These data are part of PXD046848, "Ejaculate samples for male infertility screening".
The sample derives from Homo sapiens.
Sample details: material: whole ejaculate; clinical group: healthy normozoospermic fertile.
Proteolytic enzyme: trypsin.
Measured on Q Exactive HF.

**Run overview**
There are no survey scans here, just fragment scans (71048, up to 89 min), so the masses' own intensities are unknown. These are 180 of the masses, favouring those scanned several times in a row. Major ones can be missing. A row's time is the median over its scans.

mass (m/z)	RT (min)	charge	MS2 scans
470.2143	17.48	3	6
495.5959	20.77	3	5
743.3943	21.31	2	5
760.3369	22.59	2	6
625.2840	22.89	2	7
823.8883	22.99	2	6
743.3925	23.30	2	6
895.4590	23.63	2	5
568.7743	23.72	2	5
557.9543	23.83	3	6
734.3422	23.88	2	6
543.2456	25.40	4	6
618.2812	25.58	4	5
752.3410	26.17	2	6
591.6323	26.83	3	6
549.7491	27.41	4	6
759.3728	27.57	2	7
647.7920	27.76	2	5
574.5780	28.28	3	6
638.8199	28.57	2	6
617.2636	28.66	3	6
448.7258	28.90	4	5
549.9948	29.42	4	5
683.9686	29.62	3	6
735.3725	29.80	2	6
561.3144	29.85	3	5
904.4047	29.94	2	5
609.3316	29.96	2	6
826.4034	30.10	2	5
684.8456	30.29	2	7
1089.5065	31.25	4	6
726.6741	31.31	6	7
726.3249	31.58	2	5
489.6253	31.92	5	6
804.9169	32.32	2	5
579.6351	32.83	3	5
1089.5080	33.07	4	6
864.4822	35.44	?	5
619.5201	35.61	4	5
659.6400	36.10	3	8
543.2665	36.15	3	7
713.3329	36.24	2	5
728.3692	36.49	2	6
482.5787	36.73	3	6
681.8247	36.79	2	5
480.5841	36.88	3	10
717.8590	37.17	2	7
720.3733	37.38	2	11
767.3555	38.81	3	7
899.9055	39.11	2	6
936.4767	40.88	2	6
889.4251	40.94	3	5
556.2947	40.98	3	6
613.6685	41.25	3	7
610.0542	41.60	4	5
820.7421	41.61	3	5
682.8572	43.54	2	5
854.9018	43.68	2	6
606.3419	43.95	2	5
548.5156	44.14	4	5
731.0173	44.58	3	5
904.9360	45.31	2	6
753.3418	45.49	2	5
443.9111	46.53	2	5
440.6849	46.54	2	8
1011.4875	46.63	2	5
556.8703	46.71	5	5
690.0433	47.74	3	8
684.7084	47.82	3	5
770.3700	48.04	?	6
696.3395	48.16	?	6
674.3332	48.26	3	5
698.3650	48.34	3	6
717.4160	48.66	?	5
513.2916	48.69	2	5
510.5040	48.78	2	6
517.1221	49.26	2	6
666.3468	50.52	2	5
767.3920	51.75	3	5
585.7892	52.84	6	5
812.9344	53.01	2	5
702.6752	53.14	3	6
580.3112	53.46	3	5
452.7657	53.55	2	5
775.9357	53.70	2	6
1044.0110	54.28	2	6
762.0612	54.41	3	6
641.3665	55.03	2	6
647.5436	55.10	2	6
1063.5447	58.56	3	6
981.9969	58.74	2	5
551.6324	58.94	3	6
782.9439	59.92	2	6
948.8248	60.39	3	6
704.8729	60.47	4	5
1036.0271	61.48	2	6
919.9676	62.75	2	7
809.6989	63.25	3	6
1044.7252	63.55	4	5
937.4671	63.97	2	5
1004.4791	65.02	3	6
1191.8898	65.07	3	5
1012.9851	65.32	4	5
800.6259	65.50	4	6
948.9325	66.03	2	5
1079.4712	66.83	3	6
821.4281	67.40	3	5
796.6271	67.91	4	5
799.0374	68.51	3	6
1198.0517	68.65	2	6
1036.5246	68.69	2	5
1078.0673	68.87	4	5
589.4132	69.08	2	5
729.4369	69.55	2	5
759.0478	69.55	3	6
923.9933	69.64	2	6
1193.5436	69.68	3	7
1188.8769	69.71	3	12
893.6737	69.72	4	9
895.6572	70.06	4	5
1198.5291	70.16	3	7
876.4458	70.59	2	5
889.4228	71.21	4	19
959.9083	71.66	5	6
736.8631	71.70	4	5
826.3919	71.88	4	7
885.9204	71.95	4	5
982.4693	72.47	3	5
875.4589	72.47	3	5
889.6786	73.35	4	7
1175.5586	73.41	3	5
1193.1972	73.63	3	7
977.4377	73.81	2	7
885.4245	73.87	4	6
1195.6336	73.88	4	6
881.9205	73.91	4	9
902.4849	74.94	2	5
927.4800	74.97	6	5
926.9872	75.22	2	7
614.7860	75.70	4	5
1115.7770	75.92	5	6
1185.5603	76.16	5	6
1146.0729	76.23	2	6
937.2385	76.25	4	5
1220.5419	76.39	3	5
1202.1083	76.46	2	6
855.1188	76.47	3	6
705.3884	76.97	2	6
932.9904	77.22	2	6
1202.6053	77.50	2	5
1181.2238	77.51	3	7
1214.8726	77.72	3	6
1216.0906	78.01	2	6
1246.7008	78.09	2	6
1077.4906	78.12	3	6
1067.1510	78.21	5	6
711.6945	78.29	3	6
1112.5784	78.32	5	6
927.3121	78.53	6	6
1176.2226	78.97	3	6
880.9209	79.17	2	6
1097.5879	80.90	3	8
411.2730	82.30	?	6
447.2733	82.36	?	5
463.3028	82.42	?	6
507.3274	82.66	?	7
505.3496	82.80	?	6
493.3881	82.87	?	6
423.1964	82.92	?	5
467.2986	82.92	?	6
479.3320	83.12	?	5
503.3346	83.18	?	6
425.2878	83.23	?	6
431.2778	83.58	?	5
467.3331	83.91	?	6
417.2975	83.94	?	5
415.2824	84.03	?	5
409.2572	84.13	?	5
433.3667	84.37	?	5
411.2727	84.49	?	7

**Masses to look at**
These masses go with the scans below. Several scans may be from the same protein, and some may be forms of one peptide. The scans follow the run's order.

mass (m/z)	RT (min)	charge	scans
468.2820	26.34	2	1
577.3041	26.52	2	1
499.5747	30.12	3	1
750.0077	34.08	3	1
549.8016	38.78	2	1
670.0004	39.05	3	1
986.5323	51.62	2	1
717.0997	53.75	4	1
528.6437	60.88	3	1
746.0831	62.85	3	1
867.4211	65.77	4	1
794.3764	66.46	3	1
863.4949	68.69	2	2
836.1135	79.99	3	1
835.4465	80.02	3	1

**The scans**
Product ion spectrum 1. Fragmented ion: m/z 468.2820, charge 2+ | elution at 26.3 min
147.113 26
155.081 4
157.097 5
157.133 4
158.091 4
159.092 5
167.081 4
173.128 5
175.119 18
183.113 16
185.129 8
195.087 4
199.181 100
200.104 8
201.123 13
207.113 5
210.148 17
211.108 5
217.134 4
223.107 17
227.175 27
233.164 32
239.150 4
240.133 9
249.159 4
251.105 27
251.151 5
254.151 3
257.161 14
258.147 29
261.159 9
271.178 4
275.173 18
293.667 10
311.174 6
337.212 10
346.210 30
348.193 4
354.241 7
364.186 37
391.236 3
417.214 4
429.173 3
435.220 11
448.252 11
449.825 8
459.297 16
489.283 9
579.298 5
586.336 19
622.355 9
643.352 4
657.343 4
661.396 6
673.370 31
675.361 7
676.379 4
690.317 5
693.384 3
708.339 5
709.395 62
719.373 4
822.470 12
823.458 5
Peptide: LLSYLAQK, very high, 99%
From: Armadillo repeat-containing protein 12 (ARMC12, Q5T9G4)
Assigned peaks:
147.113 26 y1
155.081 4 n/a
157.097 5 n/a
157.133 4 LA-CO internal
158.091 4 n/a
159.092 5 n/a
167.081 4 n/a
173.128 5 LS-CO internal
175.119 18 n/a
183.113 16 LS-H2O internal
185.129 8 LA internal
195.087 4 n/a
199.181 100 a2
200.104 8 AQ internal
201.123 13 LS internal
207.113 5 n/a
210.148 17 n/a
211.108 5 n/a
217.134 4 n/a
223.107 17 SY-CO internal
227.175 27 b2
233.164 32 n/a
239.150 4 n/a
240.133 9 n/a
249.159 4 n/a
251.105 27 SY internal
251.151 5 n/a
254.151 3 n/a
257.161 14 y2-H2O
258.147 29 y2-NH3
261.159 9 n/a
271.178 4 n/a
275.173 18 y2
293.667 10 n/a
311.174 6 n/a
337.212 10 n/a
346.210 30 y3
348.193 4 YLA internal
354.241 7 n/a
364.186 37 LSY internal
391.236 3 n/a
417.214 4 n/a
429.173 3 n/a
435.220 11 n/a
448.252 11 n/a
449.825 8 n/a
459.297 16 y4
489.283 9 n/a
579.298 5 n/a
586.336 19 n/a
622.355 9 y5
643.352 4 n/a
657.343 4 n/a
661.396 6 b6
673.370 31 n/a
675.361 7 n/a
676.379 4 n/a
690.317 5 n/a
693.384 3 n/a
708.339 5 n/a
709.395 62 y6
719.373 4 n/a
822.470 12 y7
823.458 5 n/a

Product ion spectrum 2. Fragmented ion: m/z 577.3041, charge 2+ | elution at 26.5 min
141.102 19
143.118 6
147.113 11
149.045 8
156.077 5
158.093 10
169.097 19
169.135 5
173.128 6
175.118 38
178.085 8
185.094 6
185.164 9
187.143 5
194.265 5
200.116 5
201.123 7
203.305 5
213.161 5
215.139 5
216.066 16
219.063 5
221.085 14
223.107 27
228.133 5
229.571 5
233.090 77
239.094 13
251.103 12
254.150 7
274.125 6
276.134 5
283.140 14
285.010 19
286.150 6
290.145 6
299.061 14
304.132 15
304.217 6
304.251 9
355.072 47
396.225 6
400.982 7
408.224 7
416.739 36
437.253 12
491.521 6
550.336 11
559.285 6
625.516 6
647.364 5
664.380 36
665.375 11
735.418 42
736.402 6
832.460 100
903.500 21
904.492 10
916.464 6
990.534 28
Peptide: YSAPANLYVR, very high, 99%
From: Receptor-type tyrosine-protein phosphatase F (PTPRF, P10586) (or a close relative)
Assigned peaks:
141.102 19 AP-CO internal
143.118 6 n/a
147.113 11 n/a
149.045 8 n/a
156.077 5 n/a
158.093 10 y1-NH3
169.097 19 AP internal
169.135 5 n/a
173.128 6 n/a
175.118 38 y1
178.085 8 n/a
185.094 6 n/a
185.164 9 n/a
187.143 5 n/a
194.265 5 n/a
200.116 5 n/a
201.123 7 n/a
203.305 5 n/a
213.161 5 n/a
215.139 5 n/a
216.066 16 n/a
219.063 5 n/a
221.085 14 n/a
223.107 27 a2
228.133 5 NL internal
229.571 5 n/a
233.090 77 b2-H2O
239.094 13 n/a
251.103 12 b2
254.150 7 n/a
274.125 6 n/a
276.134 5 n/a
283.140 14 PAN internal
285.010 19 n/a
286.150 6 n/a
290.145 6 n/a
299.061 14 n/a
304.132 15 b3-H2O
304.217 6 n/a
304.251 9 n/a
355.072 47 n/a
396.225 6 PANL internal
400.982 7 n/a
408.224 7 y7-NH3^2
416.739 36 y7^2
437.253 12 y3
491.521 6 n/a
550.336 11 y4
559.285 6 PANLY internal
625.516 6 n/a
647.364 5 y5-NH3
664.380 36 y5
665.375 11 n/a
735.418 42 y6
736.402 6 n/a
832.460 100 y7
903.500 21 y8
904.492 10 n/a
916.464 6 n/a
990.534 28 y9

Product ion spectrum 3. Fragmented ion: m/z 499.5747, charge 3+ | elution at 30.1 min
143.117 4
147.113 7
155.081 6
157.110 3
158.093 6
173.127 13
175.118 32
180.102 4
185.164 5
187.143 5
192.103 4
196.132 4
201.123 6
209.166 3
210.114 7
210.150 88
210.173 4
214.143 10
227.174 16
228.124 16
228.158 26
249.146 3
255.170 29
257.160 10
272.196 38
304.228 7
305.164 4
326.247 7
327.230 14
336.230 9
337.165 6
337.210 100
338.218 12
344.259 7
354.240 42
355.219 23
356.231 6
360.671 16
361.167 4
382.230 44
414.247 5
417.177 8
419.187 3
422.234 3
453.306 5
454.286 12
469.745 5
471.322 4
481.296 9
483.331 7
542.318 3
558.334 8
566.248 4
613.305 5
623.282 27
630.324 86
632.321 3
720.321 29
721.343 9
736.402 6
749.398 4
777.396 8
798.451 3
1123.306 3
Peptide: RGTVTDFPGFDER, very high, 99%
From: Annexin A5 (ANXA5, P08758)
Assigned peaks:
143.117 4 n/a
147.113 7 n/a
155.081 6 n/a
157.110 3 y1-H2O
158.093 6 b3^2
173.127 13 n/a
175.118 32 y1
180.102 4 n/a
185.164 5 n/a
187.143 5 n/a
192.103 4 n/a
196.132 4 n/a
201.123 6 n/a
209.166 3 n/a
210.114 7 n/a
210.150 88 n/a
210.173 4 n/a
214.143 10 n/a
227.174 16 n/a
228.124 16 n/a
228.158 26 n/a
249.146 3 b5-H2O^2
255.170 29 n/a
257.160 10 n/a
272.196 38 n/a
304.228 7 n/a
305.164 4 n/a
326.247 7 n/a
327.230 14 n/a
336.230 9 n/a
337.165 6 n/a
337.210 100 n/a
338.218 12 n/a
344.259 7 n/a
354.240 42 n/a
355.219 23 n/a
356.231 6 n/a
360.671 16 y6^2
361.167 4 n/a
382.230 44 n/a
414.247 5 b4
417.177 8 DFPG internal
419.187 3 y3
422.234 3 n/a
453.306 5 n/a
454.286 12 n/a
469.745 5 n/a
471.322 4 n/a
481.296 9 n/a
483.331 7 n/a
542.318 3 n/a
558.334 8 n/a
566.248 4 y4
613.305 5 b6-NH3
623.282 27 y5
630.324 86 b6
632.321 3 n/a
720.321 29 y6
721.343 9 n/a
736.402 6 n/a
749.398 4 a7
777.396 8 b7
798.451 3 n/a
1123.306 3 n/a

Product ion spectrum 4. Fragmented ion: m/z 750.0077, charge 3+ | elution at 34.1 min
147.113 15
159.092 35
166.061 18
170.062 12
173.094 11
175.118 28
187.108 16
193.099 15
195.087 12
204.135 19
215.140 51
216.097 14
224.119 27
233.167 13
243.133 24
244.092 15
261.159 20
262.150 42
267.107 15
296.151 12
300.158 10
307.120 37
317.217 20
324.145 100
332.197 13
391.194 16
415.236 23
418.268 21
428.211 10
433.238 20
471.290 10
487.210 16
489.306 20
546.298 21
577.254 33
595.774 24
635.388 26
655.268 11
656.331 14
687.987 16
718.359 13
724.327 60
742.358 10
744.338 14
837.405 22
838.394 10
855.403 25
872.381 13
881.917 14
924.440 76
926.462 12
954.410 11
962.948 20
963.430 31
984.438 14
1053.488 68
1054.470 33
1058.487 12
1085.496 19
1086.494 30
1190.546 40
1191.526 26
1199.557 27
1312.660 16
Peptide: WHYNEQSLHESLFGEESR, very high, 99%
From: Armadillo repeat-containing protein 12 (ARMC12, Q5T9G4)
Assigned peaks:
147.113 15 n/a
159.092 35 immonium W
166.061 18 n/a
170.062 12 n/a
173.094 11 n/a
175.118 28 y1
187.108 16 n/a
193.099 15 n/a
195.087 12 n/a
204.135 19 n/a
215.140 51 n/a
216.097 14 QS internal
224.119 27 n/a
233.167 13 LF-CO internal
243.133 24 n/a
244.092 15 NE internal
261.159 20 LF internal
262.150 42 y2
267.107 15 HE internal
296.151 12 a2
300.158 10 n/a
307.120 37 n/a
317.217 20 n/a
324.145 100 b2
332.197 13 n/a
391.194 16 y3
415.236 23 n/a
418.268 21 n/a
428.211 10 n/a
433.238 20 n/a
471.290 10 n/a
487.210 16 b3
489.306 20 n/a
546.298 21 n/a
577.254 33 y5
595.774 24 y10^2
635.388 26 n/a
655.268 11 n/a
656.331 14 n/a
687.987 16 n/a
718.359 13 n/a
724.327 60 y6
742.358 10 n/a
744.338 14 p-NH3^3
837.405 22 y7
838.394 10 n/a
855.403 25 n/a
872.381 13 n/a
881.917 14 n/a
924.440 76 y8
926.462 12 n/a
954.410 11 y16-NH3^2
962.948 20 y16^2
963.430 31 n/a
984.438 14 n/a
1053.488 68 y9
1054.470 33 n/a
1058.487 12 b8
1085.496 19 n/a
1086.494 30 n/a
1190.546 40 y10
1191.526 26 n/a
1199.557 27 n/a
1312.660 16 n/a

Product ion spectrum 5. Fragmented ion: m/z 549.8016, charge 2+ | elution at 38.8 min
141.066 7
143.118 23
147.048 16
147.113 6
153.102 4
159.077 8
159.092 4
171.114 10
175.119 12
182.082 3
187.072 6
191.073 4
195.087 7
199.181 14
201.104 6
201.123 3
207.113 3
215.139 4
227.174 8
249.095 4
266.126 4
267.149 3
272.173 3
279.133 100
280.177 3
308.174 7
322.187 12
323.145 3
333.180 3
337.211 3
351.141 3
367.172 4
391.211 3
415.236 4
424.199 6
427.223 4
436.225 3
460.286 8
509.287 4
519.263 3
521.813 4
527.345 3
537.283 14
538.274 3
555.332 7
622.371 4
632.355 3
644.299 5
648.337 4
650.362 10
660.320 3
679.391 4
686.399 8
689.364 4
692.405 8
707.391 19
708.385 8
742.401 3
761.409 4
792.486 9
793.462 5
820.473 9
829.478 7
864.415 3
Peptide: GLLTQHGIPY, high, 95%
From: N-acetylglucosamine-1-phosphotransferase subunit gamma (GNPTG, Q9UJJ9)
Assigned peaks:
141.066 7 n/a
143.118 23 a2
147.048 16 n/a
147.113 6 n/a
153.102 4 b2-H2O
159.077 8 n/a
159.092 4 n/a
171.114 10 b2
175.119 12 n/a
182.082 3 y1
187.072 6 n/a
191.073 4 n/a
195.087 7 n/a
199.181 14 n/a
201.104 6 n/a
201.123 3 n/a
207.113 3 n/a
215.139 4 n/a
227.174 8 n/a
249.095 4 n/a
266.126 4 n/a
267.149 3 n/a
272.173 3 n/a
279.133 100 y2
280.177 3 n/a
308.174 7 HGI internal
322.187 12 n/a
323.145 3 n/a
333.180 3 n/a
337.211 3 n/a
351.141 3 n/a
367.172 4 TQH internal
391.211 3 n/a
415.236 4 n/a
424.199 6 TQHG internal
427.223 4 n/a
436.225 3 n/a
460.286 8 n/a
509.287 4 n/a
519.263 3 n/a
521.813 4 n/a
527.345 3 n/a
537.283 14 n/a
538.274 3 n/a
555.332 7 n/a
622.371 4 a6
632.355 3 b6-H2O
644.299 5 n/a
648.337 4 n/a
650.362 10 b6
660.320 3 n/a
679.391 4 a7
686.399 8 n/a
689.364 4 n/a
692.405 8 n/a
707.391 19 b7
708.385 8 n/a
742.401 3 n/a
761.409 4 n/a
792.486 9 n/a
793.462 5 n/a
820.473 9 b8
829.478 7 n/a
864.415 3 n/a

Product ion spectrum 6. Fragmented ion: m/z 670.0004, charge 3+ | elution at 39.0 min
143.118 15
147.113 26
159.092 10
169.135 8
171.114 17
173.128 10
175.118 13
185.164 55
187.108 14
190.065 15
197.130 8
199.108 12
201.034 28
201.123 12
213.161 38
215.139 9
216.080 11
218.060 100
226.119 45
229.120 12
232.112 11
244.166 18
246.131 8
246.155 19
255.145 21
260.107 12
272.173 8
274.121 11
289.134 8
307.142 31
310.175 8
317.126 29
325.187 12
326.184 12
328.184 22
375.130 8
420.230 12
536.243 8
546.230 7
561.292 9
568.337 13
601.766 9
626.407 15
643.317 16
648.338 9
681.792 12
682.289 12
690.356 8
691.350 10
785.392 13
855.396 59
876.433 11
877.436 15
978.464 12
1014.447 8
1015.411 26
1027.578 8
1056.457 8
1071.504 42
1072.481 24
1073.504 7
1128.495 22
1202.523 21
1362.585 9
Peptide: none found

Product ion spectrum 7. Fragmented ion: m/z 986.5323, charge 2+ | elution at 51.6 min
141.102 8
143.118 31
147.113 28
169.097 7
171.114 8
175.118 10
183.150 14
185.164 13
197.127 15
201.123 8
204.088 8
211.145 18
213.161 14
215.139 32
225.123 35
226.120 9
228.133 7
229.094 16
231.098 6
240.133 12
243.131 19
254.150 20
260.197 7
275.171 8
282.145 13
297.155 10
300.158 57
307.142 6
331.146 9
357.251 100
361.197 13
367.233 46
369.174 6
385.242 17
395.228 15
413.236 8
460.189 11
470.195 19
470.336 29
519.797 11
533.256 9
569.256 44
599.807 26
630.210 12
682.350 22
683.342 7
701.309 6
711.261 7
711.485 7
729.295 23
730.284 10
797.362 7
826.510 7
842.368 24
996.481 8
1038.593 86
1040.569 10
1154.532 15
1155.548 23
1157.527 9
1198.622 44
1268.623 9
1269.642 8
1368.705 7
Peptide: unassigned

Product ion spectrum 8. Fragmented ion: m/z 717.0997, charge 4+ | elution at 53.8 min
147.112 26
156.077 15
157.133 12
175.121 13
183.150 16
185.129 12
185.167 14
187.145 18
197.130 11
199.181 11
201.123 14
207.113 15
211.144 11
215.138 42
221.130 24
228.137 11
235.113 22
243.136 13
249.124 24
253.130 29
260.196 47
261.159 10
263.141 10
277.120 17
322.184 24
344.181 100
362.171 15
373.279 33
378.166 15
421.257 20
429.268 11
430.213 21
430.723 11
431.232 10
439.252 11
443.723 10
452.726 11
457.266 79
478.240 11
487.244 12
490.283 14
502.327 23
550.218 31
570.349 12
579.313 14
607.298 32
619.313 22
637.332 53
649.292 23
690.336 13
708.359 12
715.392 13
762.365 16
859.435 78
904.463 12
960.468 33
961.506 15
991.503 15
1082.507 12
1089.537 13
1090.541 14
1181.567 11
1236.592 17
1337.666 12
Peptide: LAHVSEPSTC(+57.02)VYALTFETPLVC(+57.02)HPH, very high, 99%
From: N-acetylglucosamine-1-phosphotransferase subunit gamma (GNPTG, Q9UJJ9)
Assigned peaks:
147.112 26 n/a
156.077 15 y1
157.133 12 a2
175.121 13 n/a
183.150 16 n/a
185.129 12 b2
185.167 14 n/a
187.145 18 n/a
197.130 11 n/a
199.181 11 n/a
201.123 14 n/a
207.113 15 n/a
211.144 11 n/a
215.138 42 n/a
221.130 24 n/a
228.137 11 n/a
235.113 22 n/a
243.136 13 n/a
249.124 24 n/a
253.130 29 y2
260.196 47 n/a
261.159 10 n/a
263.141 10 n/a
277.120 17 n/a
322.184 24 b3
344.181 100 n/a
362.171 15 n/a
373.279 33 n/a
378.166 15 TFE internal
421.257 20 b4
429.268 11 n/a
430.213 21 y7^2
430.723 11 n/a
431.232 10 n/a
439.252 11 n/a
443.723 10 n/a
452.726 11 b9-H2O^2
457.266 79 n/a
478.240 11 n/a
487.244 12 n/a
490.283 14 b5-H2O
502.327 23 n/a
550.218 31 y4
570.349 12 n/a
579.313 14 n/a
607.298 32 n/a
619.313 22 b6-H2O
637.332 53 b6
649.292 23 y5
690.336 13 n/a
708.359 12 n/a
715.392 13 n/a
762.365 16 y6
859.435 78 y7
904.463 12 b9-H2O
960.468 33 y8
961.506 15 n/a
991.503 15 n/a
1082.507 12 b10
1089.537 13 n/a
1090.541 14 n/a
1181.567 11 b11
1236.592 17 y10
1337.666 12 n/a

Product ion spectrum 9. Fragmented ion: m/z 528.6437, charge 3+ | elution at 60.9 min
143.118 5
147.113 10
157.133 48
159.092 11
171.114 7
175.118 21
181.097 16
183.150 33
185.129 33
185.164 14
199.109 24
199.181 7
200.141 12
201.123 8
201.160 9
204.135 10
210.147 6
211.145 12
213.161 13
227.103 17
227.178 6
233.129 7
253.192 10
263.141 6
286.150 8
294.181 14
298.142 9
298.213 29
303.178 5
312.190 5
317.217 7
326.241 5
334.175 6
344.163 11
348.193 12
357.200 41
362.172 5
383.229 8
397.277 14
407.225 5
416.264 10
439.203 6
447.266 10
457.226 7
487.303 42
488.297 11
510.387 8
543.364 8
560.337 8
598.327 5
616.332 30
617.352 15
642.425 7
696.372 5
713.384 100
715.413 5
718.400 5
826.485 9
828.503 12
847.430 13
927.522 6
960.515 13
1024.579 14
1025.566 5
Peptide: ALLVYPTLPEALQR, very high, 99%
From: N-acetylglucosamine-1-phosphotransferase subunit gamma (GNPTG, Q9UJJ9)
Assigned peaks:
143.118 5 n/a
147.113 10 n/a
157.133 48 a2
159.092 11 n/a
171.114 7 PT-CO internal
175.118 21 y1
181.097 16 PT-H2O internal
183.150 33 LP-CO internal
185.129 33 b2
185.164 14 LV-CO internal
199.109 24 PT internal
199.181 7 n/a
200.141 12 n/a
201.123 8 n/a
201.160 9 n/a
204.135 10 n/a
210.147 6 n/a
211.145 12 LP internal
213.161 13 LV internal
227.103 17 PE internal
227.178 6 n/a
233.129 7 n/a
253.192 10 n/a
263.141 6 VY internal
286.150 8 y2-NH3
294.181 14 PTL-H2O internal
298.142 9 PEA internal
298.213 29 b3
303.178 5 y2
312.190 5 PTL internal
317.217 7 n/a
326.241 5 LLV internal
334.175 6 n/a
344.163 11 YPT-H2O internal
348.193 12 y6-H2O^2
357.200 41 y6^2
362.172 5 YPT internal
383.229 8 n/a
397.277 14 b4
407.225 5 n/a
416.264 10 y3
439.203 6 n/a
447.266 10 n/a
457.226 7 n/a
487.303 42 y4
488.297 11 n/a
510.387 8 n/a
543.364 8 n/a
560.337 8 b5
598.327 5 y5-H2O
616.332 30 y5
617.352 15 n/a
642.425 7 n/a
696.372 5 y6-NH3
713.384 100 y6
715.413 5 n/a
718.400 5 n/a
826.485 9 y7
828.503 12 n/a
847.430 13 n/a
927.522 6 y8
960.515 13 n/a
1024.579 14 y9
1025.566 5 n/a

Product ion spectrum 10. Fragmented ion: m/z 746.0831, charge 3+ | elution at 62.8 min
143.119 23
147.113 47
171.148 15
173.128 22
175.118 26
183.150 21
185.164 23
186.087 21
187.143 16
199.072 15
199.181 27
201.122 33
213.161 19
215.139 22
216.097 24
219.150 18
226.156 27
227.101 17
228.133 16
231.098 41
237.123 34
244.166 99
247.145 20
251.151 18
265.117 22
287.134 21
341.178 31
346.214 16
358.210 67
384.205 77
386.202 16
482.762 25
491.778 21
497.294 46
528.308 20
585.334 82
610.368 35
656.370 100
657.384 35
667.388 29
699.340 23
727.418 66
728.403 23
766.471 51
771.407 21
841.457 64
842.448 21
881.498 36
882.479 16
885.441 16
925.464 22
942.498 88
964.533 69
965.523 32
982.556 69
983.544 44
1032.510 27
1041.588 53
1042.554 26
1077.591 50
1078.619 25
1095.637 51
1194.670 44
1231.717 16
Peptide: VFHLLGVDTLVVTNAAGGLNPK isolated at M+1, moderate, 70%
From: Purine nucleoside phosphorylase (PNP, P00491), if the peptide is right
Assigned peaks:
143.119 23 n/a
147.113 47 y1
171.148 15 n/a
173.128 22 VT-CO internal
175.118 26 n/a
183.150 21 n/a
185.164 23 LV-CO internal
186.087 21 NA internal
187.143 16 TL-CO internal
199.072 15 n/a
199.181 27 n/a
201.122 33 VT internal
213.161 19 LV internal
215.139 22 TL internal
216.097 24 TN internal
219.150 18 a2
226.156 27 y2-H2O
227.101 17 n/a
228.133 16 LN internal
231.098 41 n/a
237.123 34 n/a
244.166 99 y2
247.145 20 b2
251.151 18 HL internal
265.117 22 n/a
287.134 21 TNA internal
341.178 31 y3-NH3
346.214 16 n/a
358.210 67 y3
384.205 77 b3
386.202 16 VTNA internal
482.762 25 b9-H2O^2
491.778 21 b9^2
497.294 46 b4
528.308 20 y5
585.334 82 y6
610.368 35 b5
656.370 100 y7
657.384 35 n/a
667.388 29 b6
699.340 23 n/a
727.418 66 y8
728.403 23 n/a
766.471 51 b7
771.407 21 n/a
841.457 64 y9
842.448 21 n/a
881.498 36 b8
882.479 16 n/a
885.441 16 n/a
925.464 22 y10-NH3
942.498 88 y10
964.533 69 b9-H2O
965.523 32 n/a
982.556 69 n/a
983.544 44 n/a
1032.510 27 n/a
1041.588 53 y11
1042.554 26 n/a
1077.591 50 b10-H2O
1078.619 25 n/a
1095.637 51 b10
1194.670 44 b11
1231.717 16 n/a

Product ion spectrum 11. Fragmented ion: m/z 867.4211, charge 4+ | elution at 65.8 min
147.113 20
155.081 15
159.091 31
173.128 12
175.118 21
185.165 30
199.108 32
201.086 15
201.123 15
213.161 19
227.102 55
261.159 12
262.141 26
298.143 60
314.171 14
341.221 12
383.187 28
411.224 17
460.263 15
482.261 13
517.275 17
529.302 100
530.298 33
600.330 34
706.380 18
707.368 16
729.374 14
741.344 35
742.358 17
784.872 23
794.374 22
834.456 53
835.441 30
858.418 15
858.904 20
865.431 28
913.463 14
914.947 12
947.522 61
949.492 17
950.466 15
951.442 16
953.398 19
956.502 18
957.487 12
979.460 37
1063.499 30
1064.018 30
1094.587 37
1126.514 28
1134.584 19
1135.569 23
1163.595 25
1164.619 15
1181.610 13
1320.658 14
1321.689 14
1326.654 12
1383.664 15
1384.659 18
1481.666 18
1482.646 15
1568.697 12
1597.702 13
Peptide: VIQLHDQLFSC(+57.02)PEALFSPC(+57.02)HMNLEAPGIDK, very high, 99%
From: Actin-related protein T3 (ACTRT3, Q9BYD9)
Assigned peaks:
147.113 20 y1
155.081 15 PG internal
159.091 31 n/a
173.128 12 n/a
175.118 21 n/a
185.165 30 a2
199.108 32 PE-CO internal
201.086 15 EA internal
201.123 15 n/a
213.161 19 b2
227.102 55 PE internal
261.159 12 LF internal
262.141 26 y2
298.143 60 n/a
314.171 14 EAL internal
341.221 12 b3
383.187 28 n/a
411.224 17 PEAL internal
460.263 15 n/a
482.261 13 n/a
517.275 17 n/a
529.302 100 y5
530.298 33 n/a
600.330 34 y6
706.380 18 b6
707.368 16 n/a
729.374 14 y7
741.344 35 y13^2
742.358 17 n/a
784.872 23 y14^2
794.374 22 n/a
834.456 53 b7
835.441 30 n/a
858.418 15 n/a
858.904 20 n/a
865.431 28 n/a
913.463 14 n/a
914.947 12 y16^2
947.522 61 b8
949.492 17 n/a
950.466 15 y17^2
951.442 16 n/a
953.398 19 n/a
956.502 18 y9
957.487 12 n/a
979.460 37 n/a
1063.499 30 y19^2
1064.018 30 n/a
1094.587 37 b9
1126.514 28 n/a
1134.584 19 n/a
1135.569 23 n/a
1163.595 25 n/a
1164.619 15 b10-NH3
1181.610 13 b10
1320.658 14 n/a
1321.689 14 n/a
1326.654 12 n/a
1383.664 15 n/a
1384.659 18 y12
1481.666 18 y13
1482.646 15 n/a
1568.697 12 y14
1597.702 13 n/a

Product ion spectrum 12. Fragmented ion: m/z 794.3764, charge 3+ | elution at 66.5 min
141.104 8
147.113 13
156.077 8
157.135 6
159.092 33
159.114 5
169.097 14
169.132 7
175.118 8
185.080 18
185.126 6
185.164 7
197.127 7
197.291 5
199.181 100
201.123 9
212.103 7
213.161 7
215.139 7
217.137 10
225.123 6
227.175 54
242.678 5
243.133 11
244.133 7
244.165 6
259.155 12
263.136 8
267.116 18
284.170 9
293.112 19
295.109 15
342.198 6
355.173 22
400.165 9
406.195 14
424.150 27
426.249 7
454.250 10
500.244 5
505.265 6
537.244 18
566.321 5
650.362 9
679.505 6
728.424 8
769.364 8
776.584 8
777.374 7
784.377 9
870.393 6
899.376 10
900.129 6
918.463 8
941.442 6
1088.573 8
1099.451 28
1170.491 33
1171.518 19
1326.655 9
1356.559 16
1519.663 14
Peptide: IIMYELVYWAAEDEDQQHK, high, 90%
From: Receptor-type tyrosine-protein phosphatase F (PTPRF, P10586)
Assigned peaks:
141.104 8 n/a
147.113 13 y1
156.077 8 n/a
157.135 6 n/a
159.092 33 immonium W
159.114 5 n/a
169.097 14 n/a
169.132 7 n/a
175.118 8 n/a
185.080 18 n/a
185.126 6 n/a
185.164 7 n/a
197.127 7 n/a
197.291 5 n/a
199.181 100 a2
201.123 9 n/a
212.103 7 n/a
213.161 7 n/a
215.139 7 n/a
217.137 10 n/a
225.123 6 n/a
227.175 54 b2
242.678 5 n/a
243.133 11 n/a
244.133 7 n/a
244.165 6 n/a
259.155 12 n/a
263.136 8 n/a
267.116 18 n/a
284.170 9 y2
293.112 19 n/a
295.109 15 n/a
342.198 6 ELV internal
355.173 22 n/a
400.165 9 n/a
406.195 14 YEL internal
424.150 27 MYE internal
426.249 7 n/a
454.250 10 n/a
500.244 5 n/a
505.265 6 YELV internal
537.244 18 n/a
566.321 5 n/a
650.362 9 n/a
679.505 6 n/a
728.424 8 n/a
769.364 8 n/a
776.584 8 n/a
777.374 7 n/a
784.377 9 n/a
870.393 6 n/a
899.376 10 y7
900.129 6 n/a
918.463 8 n/a
941.442 6 n/a
1088.573 8 n/a
1099.451 28 y9
1170.491 33 y10
1171.518 19 n/a
1326.655 9 n/a
1356.559 16 y11
1519.663 14 y12

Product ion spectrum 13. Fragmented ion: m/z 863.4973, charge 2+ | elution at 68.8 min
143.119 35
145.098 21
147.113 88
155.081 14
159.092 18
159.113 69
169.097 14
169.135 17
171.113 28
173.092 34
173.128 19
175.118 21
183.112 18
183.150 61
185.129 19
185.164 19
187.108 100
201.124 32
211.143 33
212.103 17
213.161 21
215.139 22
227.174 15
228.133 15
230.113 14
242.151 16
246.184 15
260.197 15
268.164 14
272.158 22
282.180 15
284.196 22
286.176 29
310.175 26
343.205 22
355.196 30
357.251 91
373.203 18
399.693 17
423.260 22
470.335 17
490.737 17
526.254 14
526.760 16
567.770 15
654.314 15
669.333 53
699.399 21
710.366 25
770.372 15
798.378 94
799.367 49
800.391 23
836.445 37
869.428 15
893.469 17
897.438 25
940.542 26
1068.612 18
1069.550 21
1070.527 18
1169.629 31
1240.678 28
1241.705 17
Peptide: SVVSLATGAGAIYLLYK, very high, 99%
From: Armadillo repeat-containing protein 12 (ARMC12, Q5T9G4)
Assigned peaks:
143.119 35 n/a
145.098 21 n/a
147.113 88 y1
155.081 14 n/a
159.092 18 n/a
159.113 69 a2
169.097 14 b2-H2O
169.135 17 n/a
171.113 28 n/a
173.092 34 n/a
173.128 19 n/a
175.118 21 n/a
183.112 18 n/a
183.150 61 n/a
185.129 19 n/a
185.164 19 n/a
187.108 100 b2
201.124 32 n/a
211.143 33 n/a
212.103 17 ATG-H2O internal
213.161 21 n/a
215.139 22 n/a
227.174 15 n/a
228.133 15 n/a
230.113 14 ATG internal
242.151 16 GAI internal
246.184 15 n/a
260.197 15 n/a
268.164 14 b3-H2O
272.158 22 SLA internal
282.180 15 n/a
284.196 22 n/a
286.176 29 b3
310.175 26 y2
343.205 22 n/a
355.196 30 b4-H2O
357.251 91 n/a
373.203 18 b4
399.693 17 n/a
423.260 22 y3
470.335 17 n/a
490.737 17 n/a
526.254 14 n/a
526.760 16 n/a
567.770 15 n/a
654.314 15 n/a
669.333 53 n/a
699.399 21 y5
710.366 25 n/a
770.372 15 n/a
798.378 94 n/a
799.367 49 n/a
800.391 23 n/a
836.445 37 n/a
869.428 15 n/a
893.469 17 n/a
897.438 25 n/a
940.542 26 y8
1068.612 18 y10
1069.550 21 n/a
1070.527 18 n/a
1169.629 31 n/a
1240.678 28 y12
1241.705 17 n/a

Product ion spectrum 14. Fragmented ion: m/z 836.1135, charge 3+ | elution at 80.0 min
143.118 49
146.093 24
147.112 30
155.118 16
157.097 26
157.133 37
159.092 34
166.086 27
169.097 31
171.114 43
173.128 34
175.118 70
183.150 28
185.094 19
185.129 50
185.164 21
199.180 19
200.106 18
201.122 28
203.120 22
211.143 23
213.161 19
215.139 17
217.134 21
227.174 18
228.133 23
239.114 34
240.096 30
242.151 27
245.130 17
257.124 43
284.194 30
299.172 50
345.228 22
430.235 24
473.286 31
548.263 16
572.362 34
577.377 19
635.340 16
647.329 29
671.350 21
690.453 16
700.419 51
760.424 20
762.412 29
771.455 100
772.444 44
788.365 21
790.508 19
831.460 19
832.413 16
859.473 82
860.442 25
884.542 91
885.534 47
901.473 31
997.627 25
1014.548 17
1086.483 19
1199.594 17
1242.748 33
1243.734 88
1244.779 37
Peptide: VMPALM(+15.99)EILQSDYILAQVQAVR isolated at M+2, moderate, 65%; or VM(+15.99)PALMEILQSDYILAQVQAVR isolated at M+2, very low, 20%
From: Armadillo repeat-containing protein 12 (ARMC12, Q5T9G4)
Assigned peaks (top candidate):
143.118 49 n/a
146.093 24 n/a
147.112 30 n/a
155.118 16 n/a
157.097 26 n/a
157.133 37 n/a
159.092 34 n/a
166.086 27 n/a
169.097 31 n/a
171.114 43 n/a
173.128 34 n/a
175.118 70 y1
183.150 28 n/a
185.094 19 n/a
185.129 50 n/a
185.164 21 n/a
199.180 19 n/a
200.106 18 n/a
201.122 28 n/a
203.120 22 a2
211.143 23 n/a
213.161 19 n/a
215.139 17 n/a
217.134 21 n/a
227.174 18 n/a
228.133 23 n/a
239.114 34 n/a
240.096 30 n/a
242.151 27 n/a
245.130 17 n/a
257.124 43 n/a
284.194 30 n/a
299.172 50 n/a
345.228 22 y3
430.235 24 n/a
473.286 31 y4
548.263 16 n/a
572.362 34 y5
577.377 19 n/a
635.340 16 n/a
647.329 29 n/a
671.350 21 PALM(+15.99)EI internal
690.453 16 n/a
700.419 51 y6
760.424 20 n/a
762.412 29 n/a
771.455 100 y7
772.444 44 n/a
788.365 21 n/a
790.508 19 n/a
831.460 19 n/a
832.413 16 n/a
859.473 82 n/a
860.442 25 n/a
884.542 91 y8
885.534 47 n/a
901.473 31 n/a
997.627 25 y9
1014.548 17 b9
1086.483 19 n/a
1199.594 17 n/a
1242.748 33 n/a
1243.734 88 n/a
1244.779 37 n/a

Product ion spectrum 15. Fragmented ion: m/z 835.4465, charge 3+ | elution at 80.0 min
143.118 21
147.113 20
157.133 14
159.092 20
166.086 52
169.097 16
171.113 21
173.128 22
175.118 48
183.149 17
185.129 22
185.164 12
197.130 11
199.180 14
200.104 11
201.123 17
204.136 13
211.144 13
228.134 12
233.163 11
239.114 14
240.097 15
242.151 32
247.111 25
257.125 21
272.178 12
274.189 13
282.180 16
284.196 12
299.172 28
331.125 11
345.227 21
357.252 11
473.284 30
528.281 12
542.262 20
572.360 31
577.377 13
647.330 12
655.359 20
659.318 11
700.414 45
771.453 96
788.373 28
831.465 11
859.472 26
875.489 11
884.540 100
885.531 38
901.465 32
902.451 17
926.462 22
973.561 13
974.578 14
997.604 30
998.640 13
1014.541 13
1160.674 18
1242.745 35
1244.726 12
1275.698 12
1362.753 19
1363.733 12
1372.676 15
Peptide: VM(+15.99)PALMEILQSDYILAQVQAVR, very high, 98%
From: Armadillo repeat-containing protein 12 (ARMC12, Q5T9G4)
Assigned peaks:
143.118 21 AV-CO internal
147.113 20 n/a
157.133 14 AL-CO internal
159.092 20 n/a
166.086 52 n/a
169.097 16 PA internal
171.113 21 AV internal
173.128 22 n/a
175.118 48 y1
183.149 17 n/a
185.129 22 AL internal
185.164 12 n/a
197.130 11 n/a
199.180 14 n/a
200.104 11 AQ internal
201.123 17 n/a
204.136 13 n/a
211.144 13 n/a
228.134 12 QV internal
233.163 11 n/a
239.114 14 n/a
240.097 15 n/a
242.151 32 LQ internal
247.111 25 b2
257.125 21 n/a
272.178 12 n/a
274.189 13 y2
282.180 16 n/a
284.196 12 n/a
299.172 28 AQV internal
331.125 11 QSD internal
345.227 21 y3
357.252 11 n/a
473.284 30 y4
528.281 12 b5
542.262 20 n/a
572.360 31 y5
577.377 13 n/a
647.330 12 n/a
655.359 20 n/a
659.318 11 b6
700.414 45 y6
771.453 96 y7
788.373 28 b7
831.465 11 n/a
859.472 26 n/a
875.489 11 n/a
884.540 100 y8
885.531 38 n/a
901.465 32 b8
902.451 17 n/a
926.462 22 n/a
973.561 13 n/a
974.578 14 n/a
997.604 30 y9
998.640 13 n/a
1014.541 13 b9
1160.674 18 y10
1242.745 35 n/a
1244.726 12 n/a
1275.698 12 y11
1362.753 19 y12
1363.733 12 n/a
1372.676 15 n/a

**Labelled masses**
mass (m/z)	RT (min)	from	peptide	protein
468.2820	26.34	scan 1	LLSYLAQK	ARMC12
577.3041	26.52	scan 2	YSAPANLYVR	PTPRF (or a close relative)
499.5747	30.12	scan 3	RGTVTDFPGFDER	ANXA5
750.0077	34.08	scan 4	WHYNEQSLHESLFGEESR	ARMC12
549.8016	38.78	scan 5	GLLTQHGIPY	GNPTG
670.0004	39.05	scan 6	no label	-
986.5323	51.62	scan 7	no label	-
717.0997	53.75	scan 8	LAHVSEPSTC(+57.02)VYALTFETPLVC(+57.02)HPH	GNPTG
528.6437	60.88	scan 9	ALLVYPTLPEALQR	GNPTG
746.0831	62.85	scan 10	VFHLLGVDTLVVTNAAGGLNPK isolated at M+1 (uncertain)	PNP, if the peptide is right
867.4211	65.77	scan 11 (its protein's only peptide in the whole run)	VIQLHDQLFSC(+57.02)PEALFSPC(+57.02)HMNLEAPGIDK	ACTRT3 (rests on one peptide)
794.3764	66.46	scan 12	IIMYELVYWAAEDEDQQHK	PTPRF
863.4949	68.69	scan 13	SVVSLATGAGAIYLLYK	ARMC12
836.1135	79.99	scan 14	VMPALM(+15.99)EILQSDYILAQVQAVR isolated at M+2 (site uncertain)	ARMC12
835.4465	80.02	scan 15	VM(+15.99)PALMEILQSDYILAQVQAVR	ARMC12

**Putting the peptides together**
- Scans 1, 4, 13, 14 and 15: 4 peptides of Armadillo repeat-containing protein 12 (ARMC12, Q5T9G4). These scans cover residues 17-33, 190-219 and 272-289 of its 340 residues.
- Scans 2 and 12: 2 peptides of Receptor-type tyrosine-protein phosphatase F (PTPRF, P10586). These scans cover residues 217-226 and 540-558 of its 1907 residues. 1 of the peptides could also come from a close relative.
- Scans 5, 8 and 9: 3 peptides of N-acetylglucosamine-1-phosphotransferase subunit gamma (GNPTG, Q9UJJ9). These scans cover residues 148-186 and 261-270 of its 305 residues.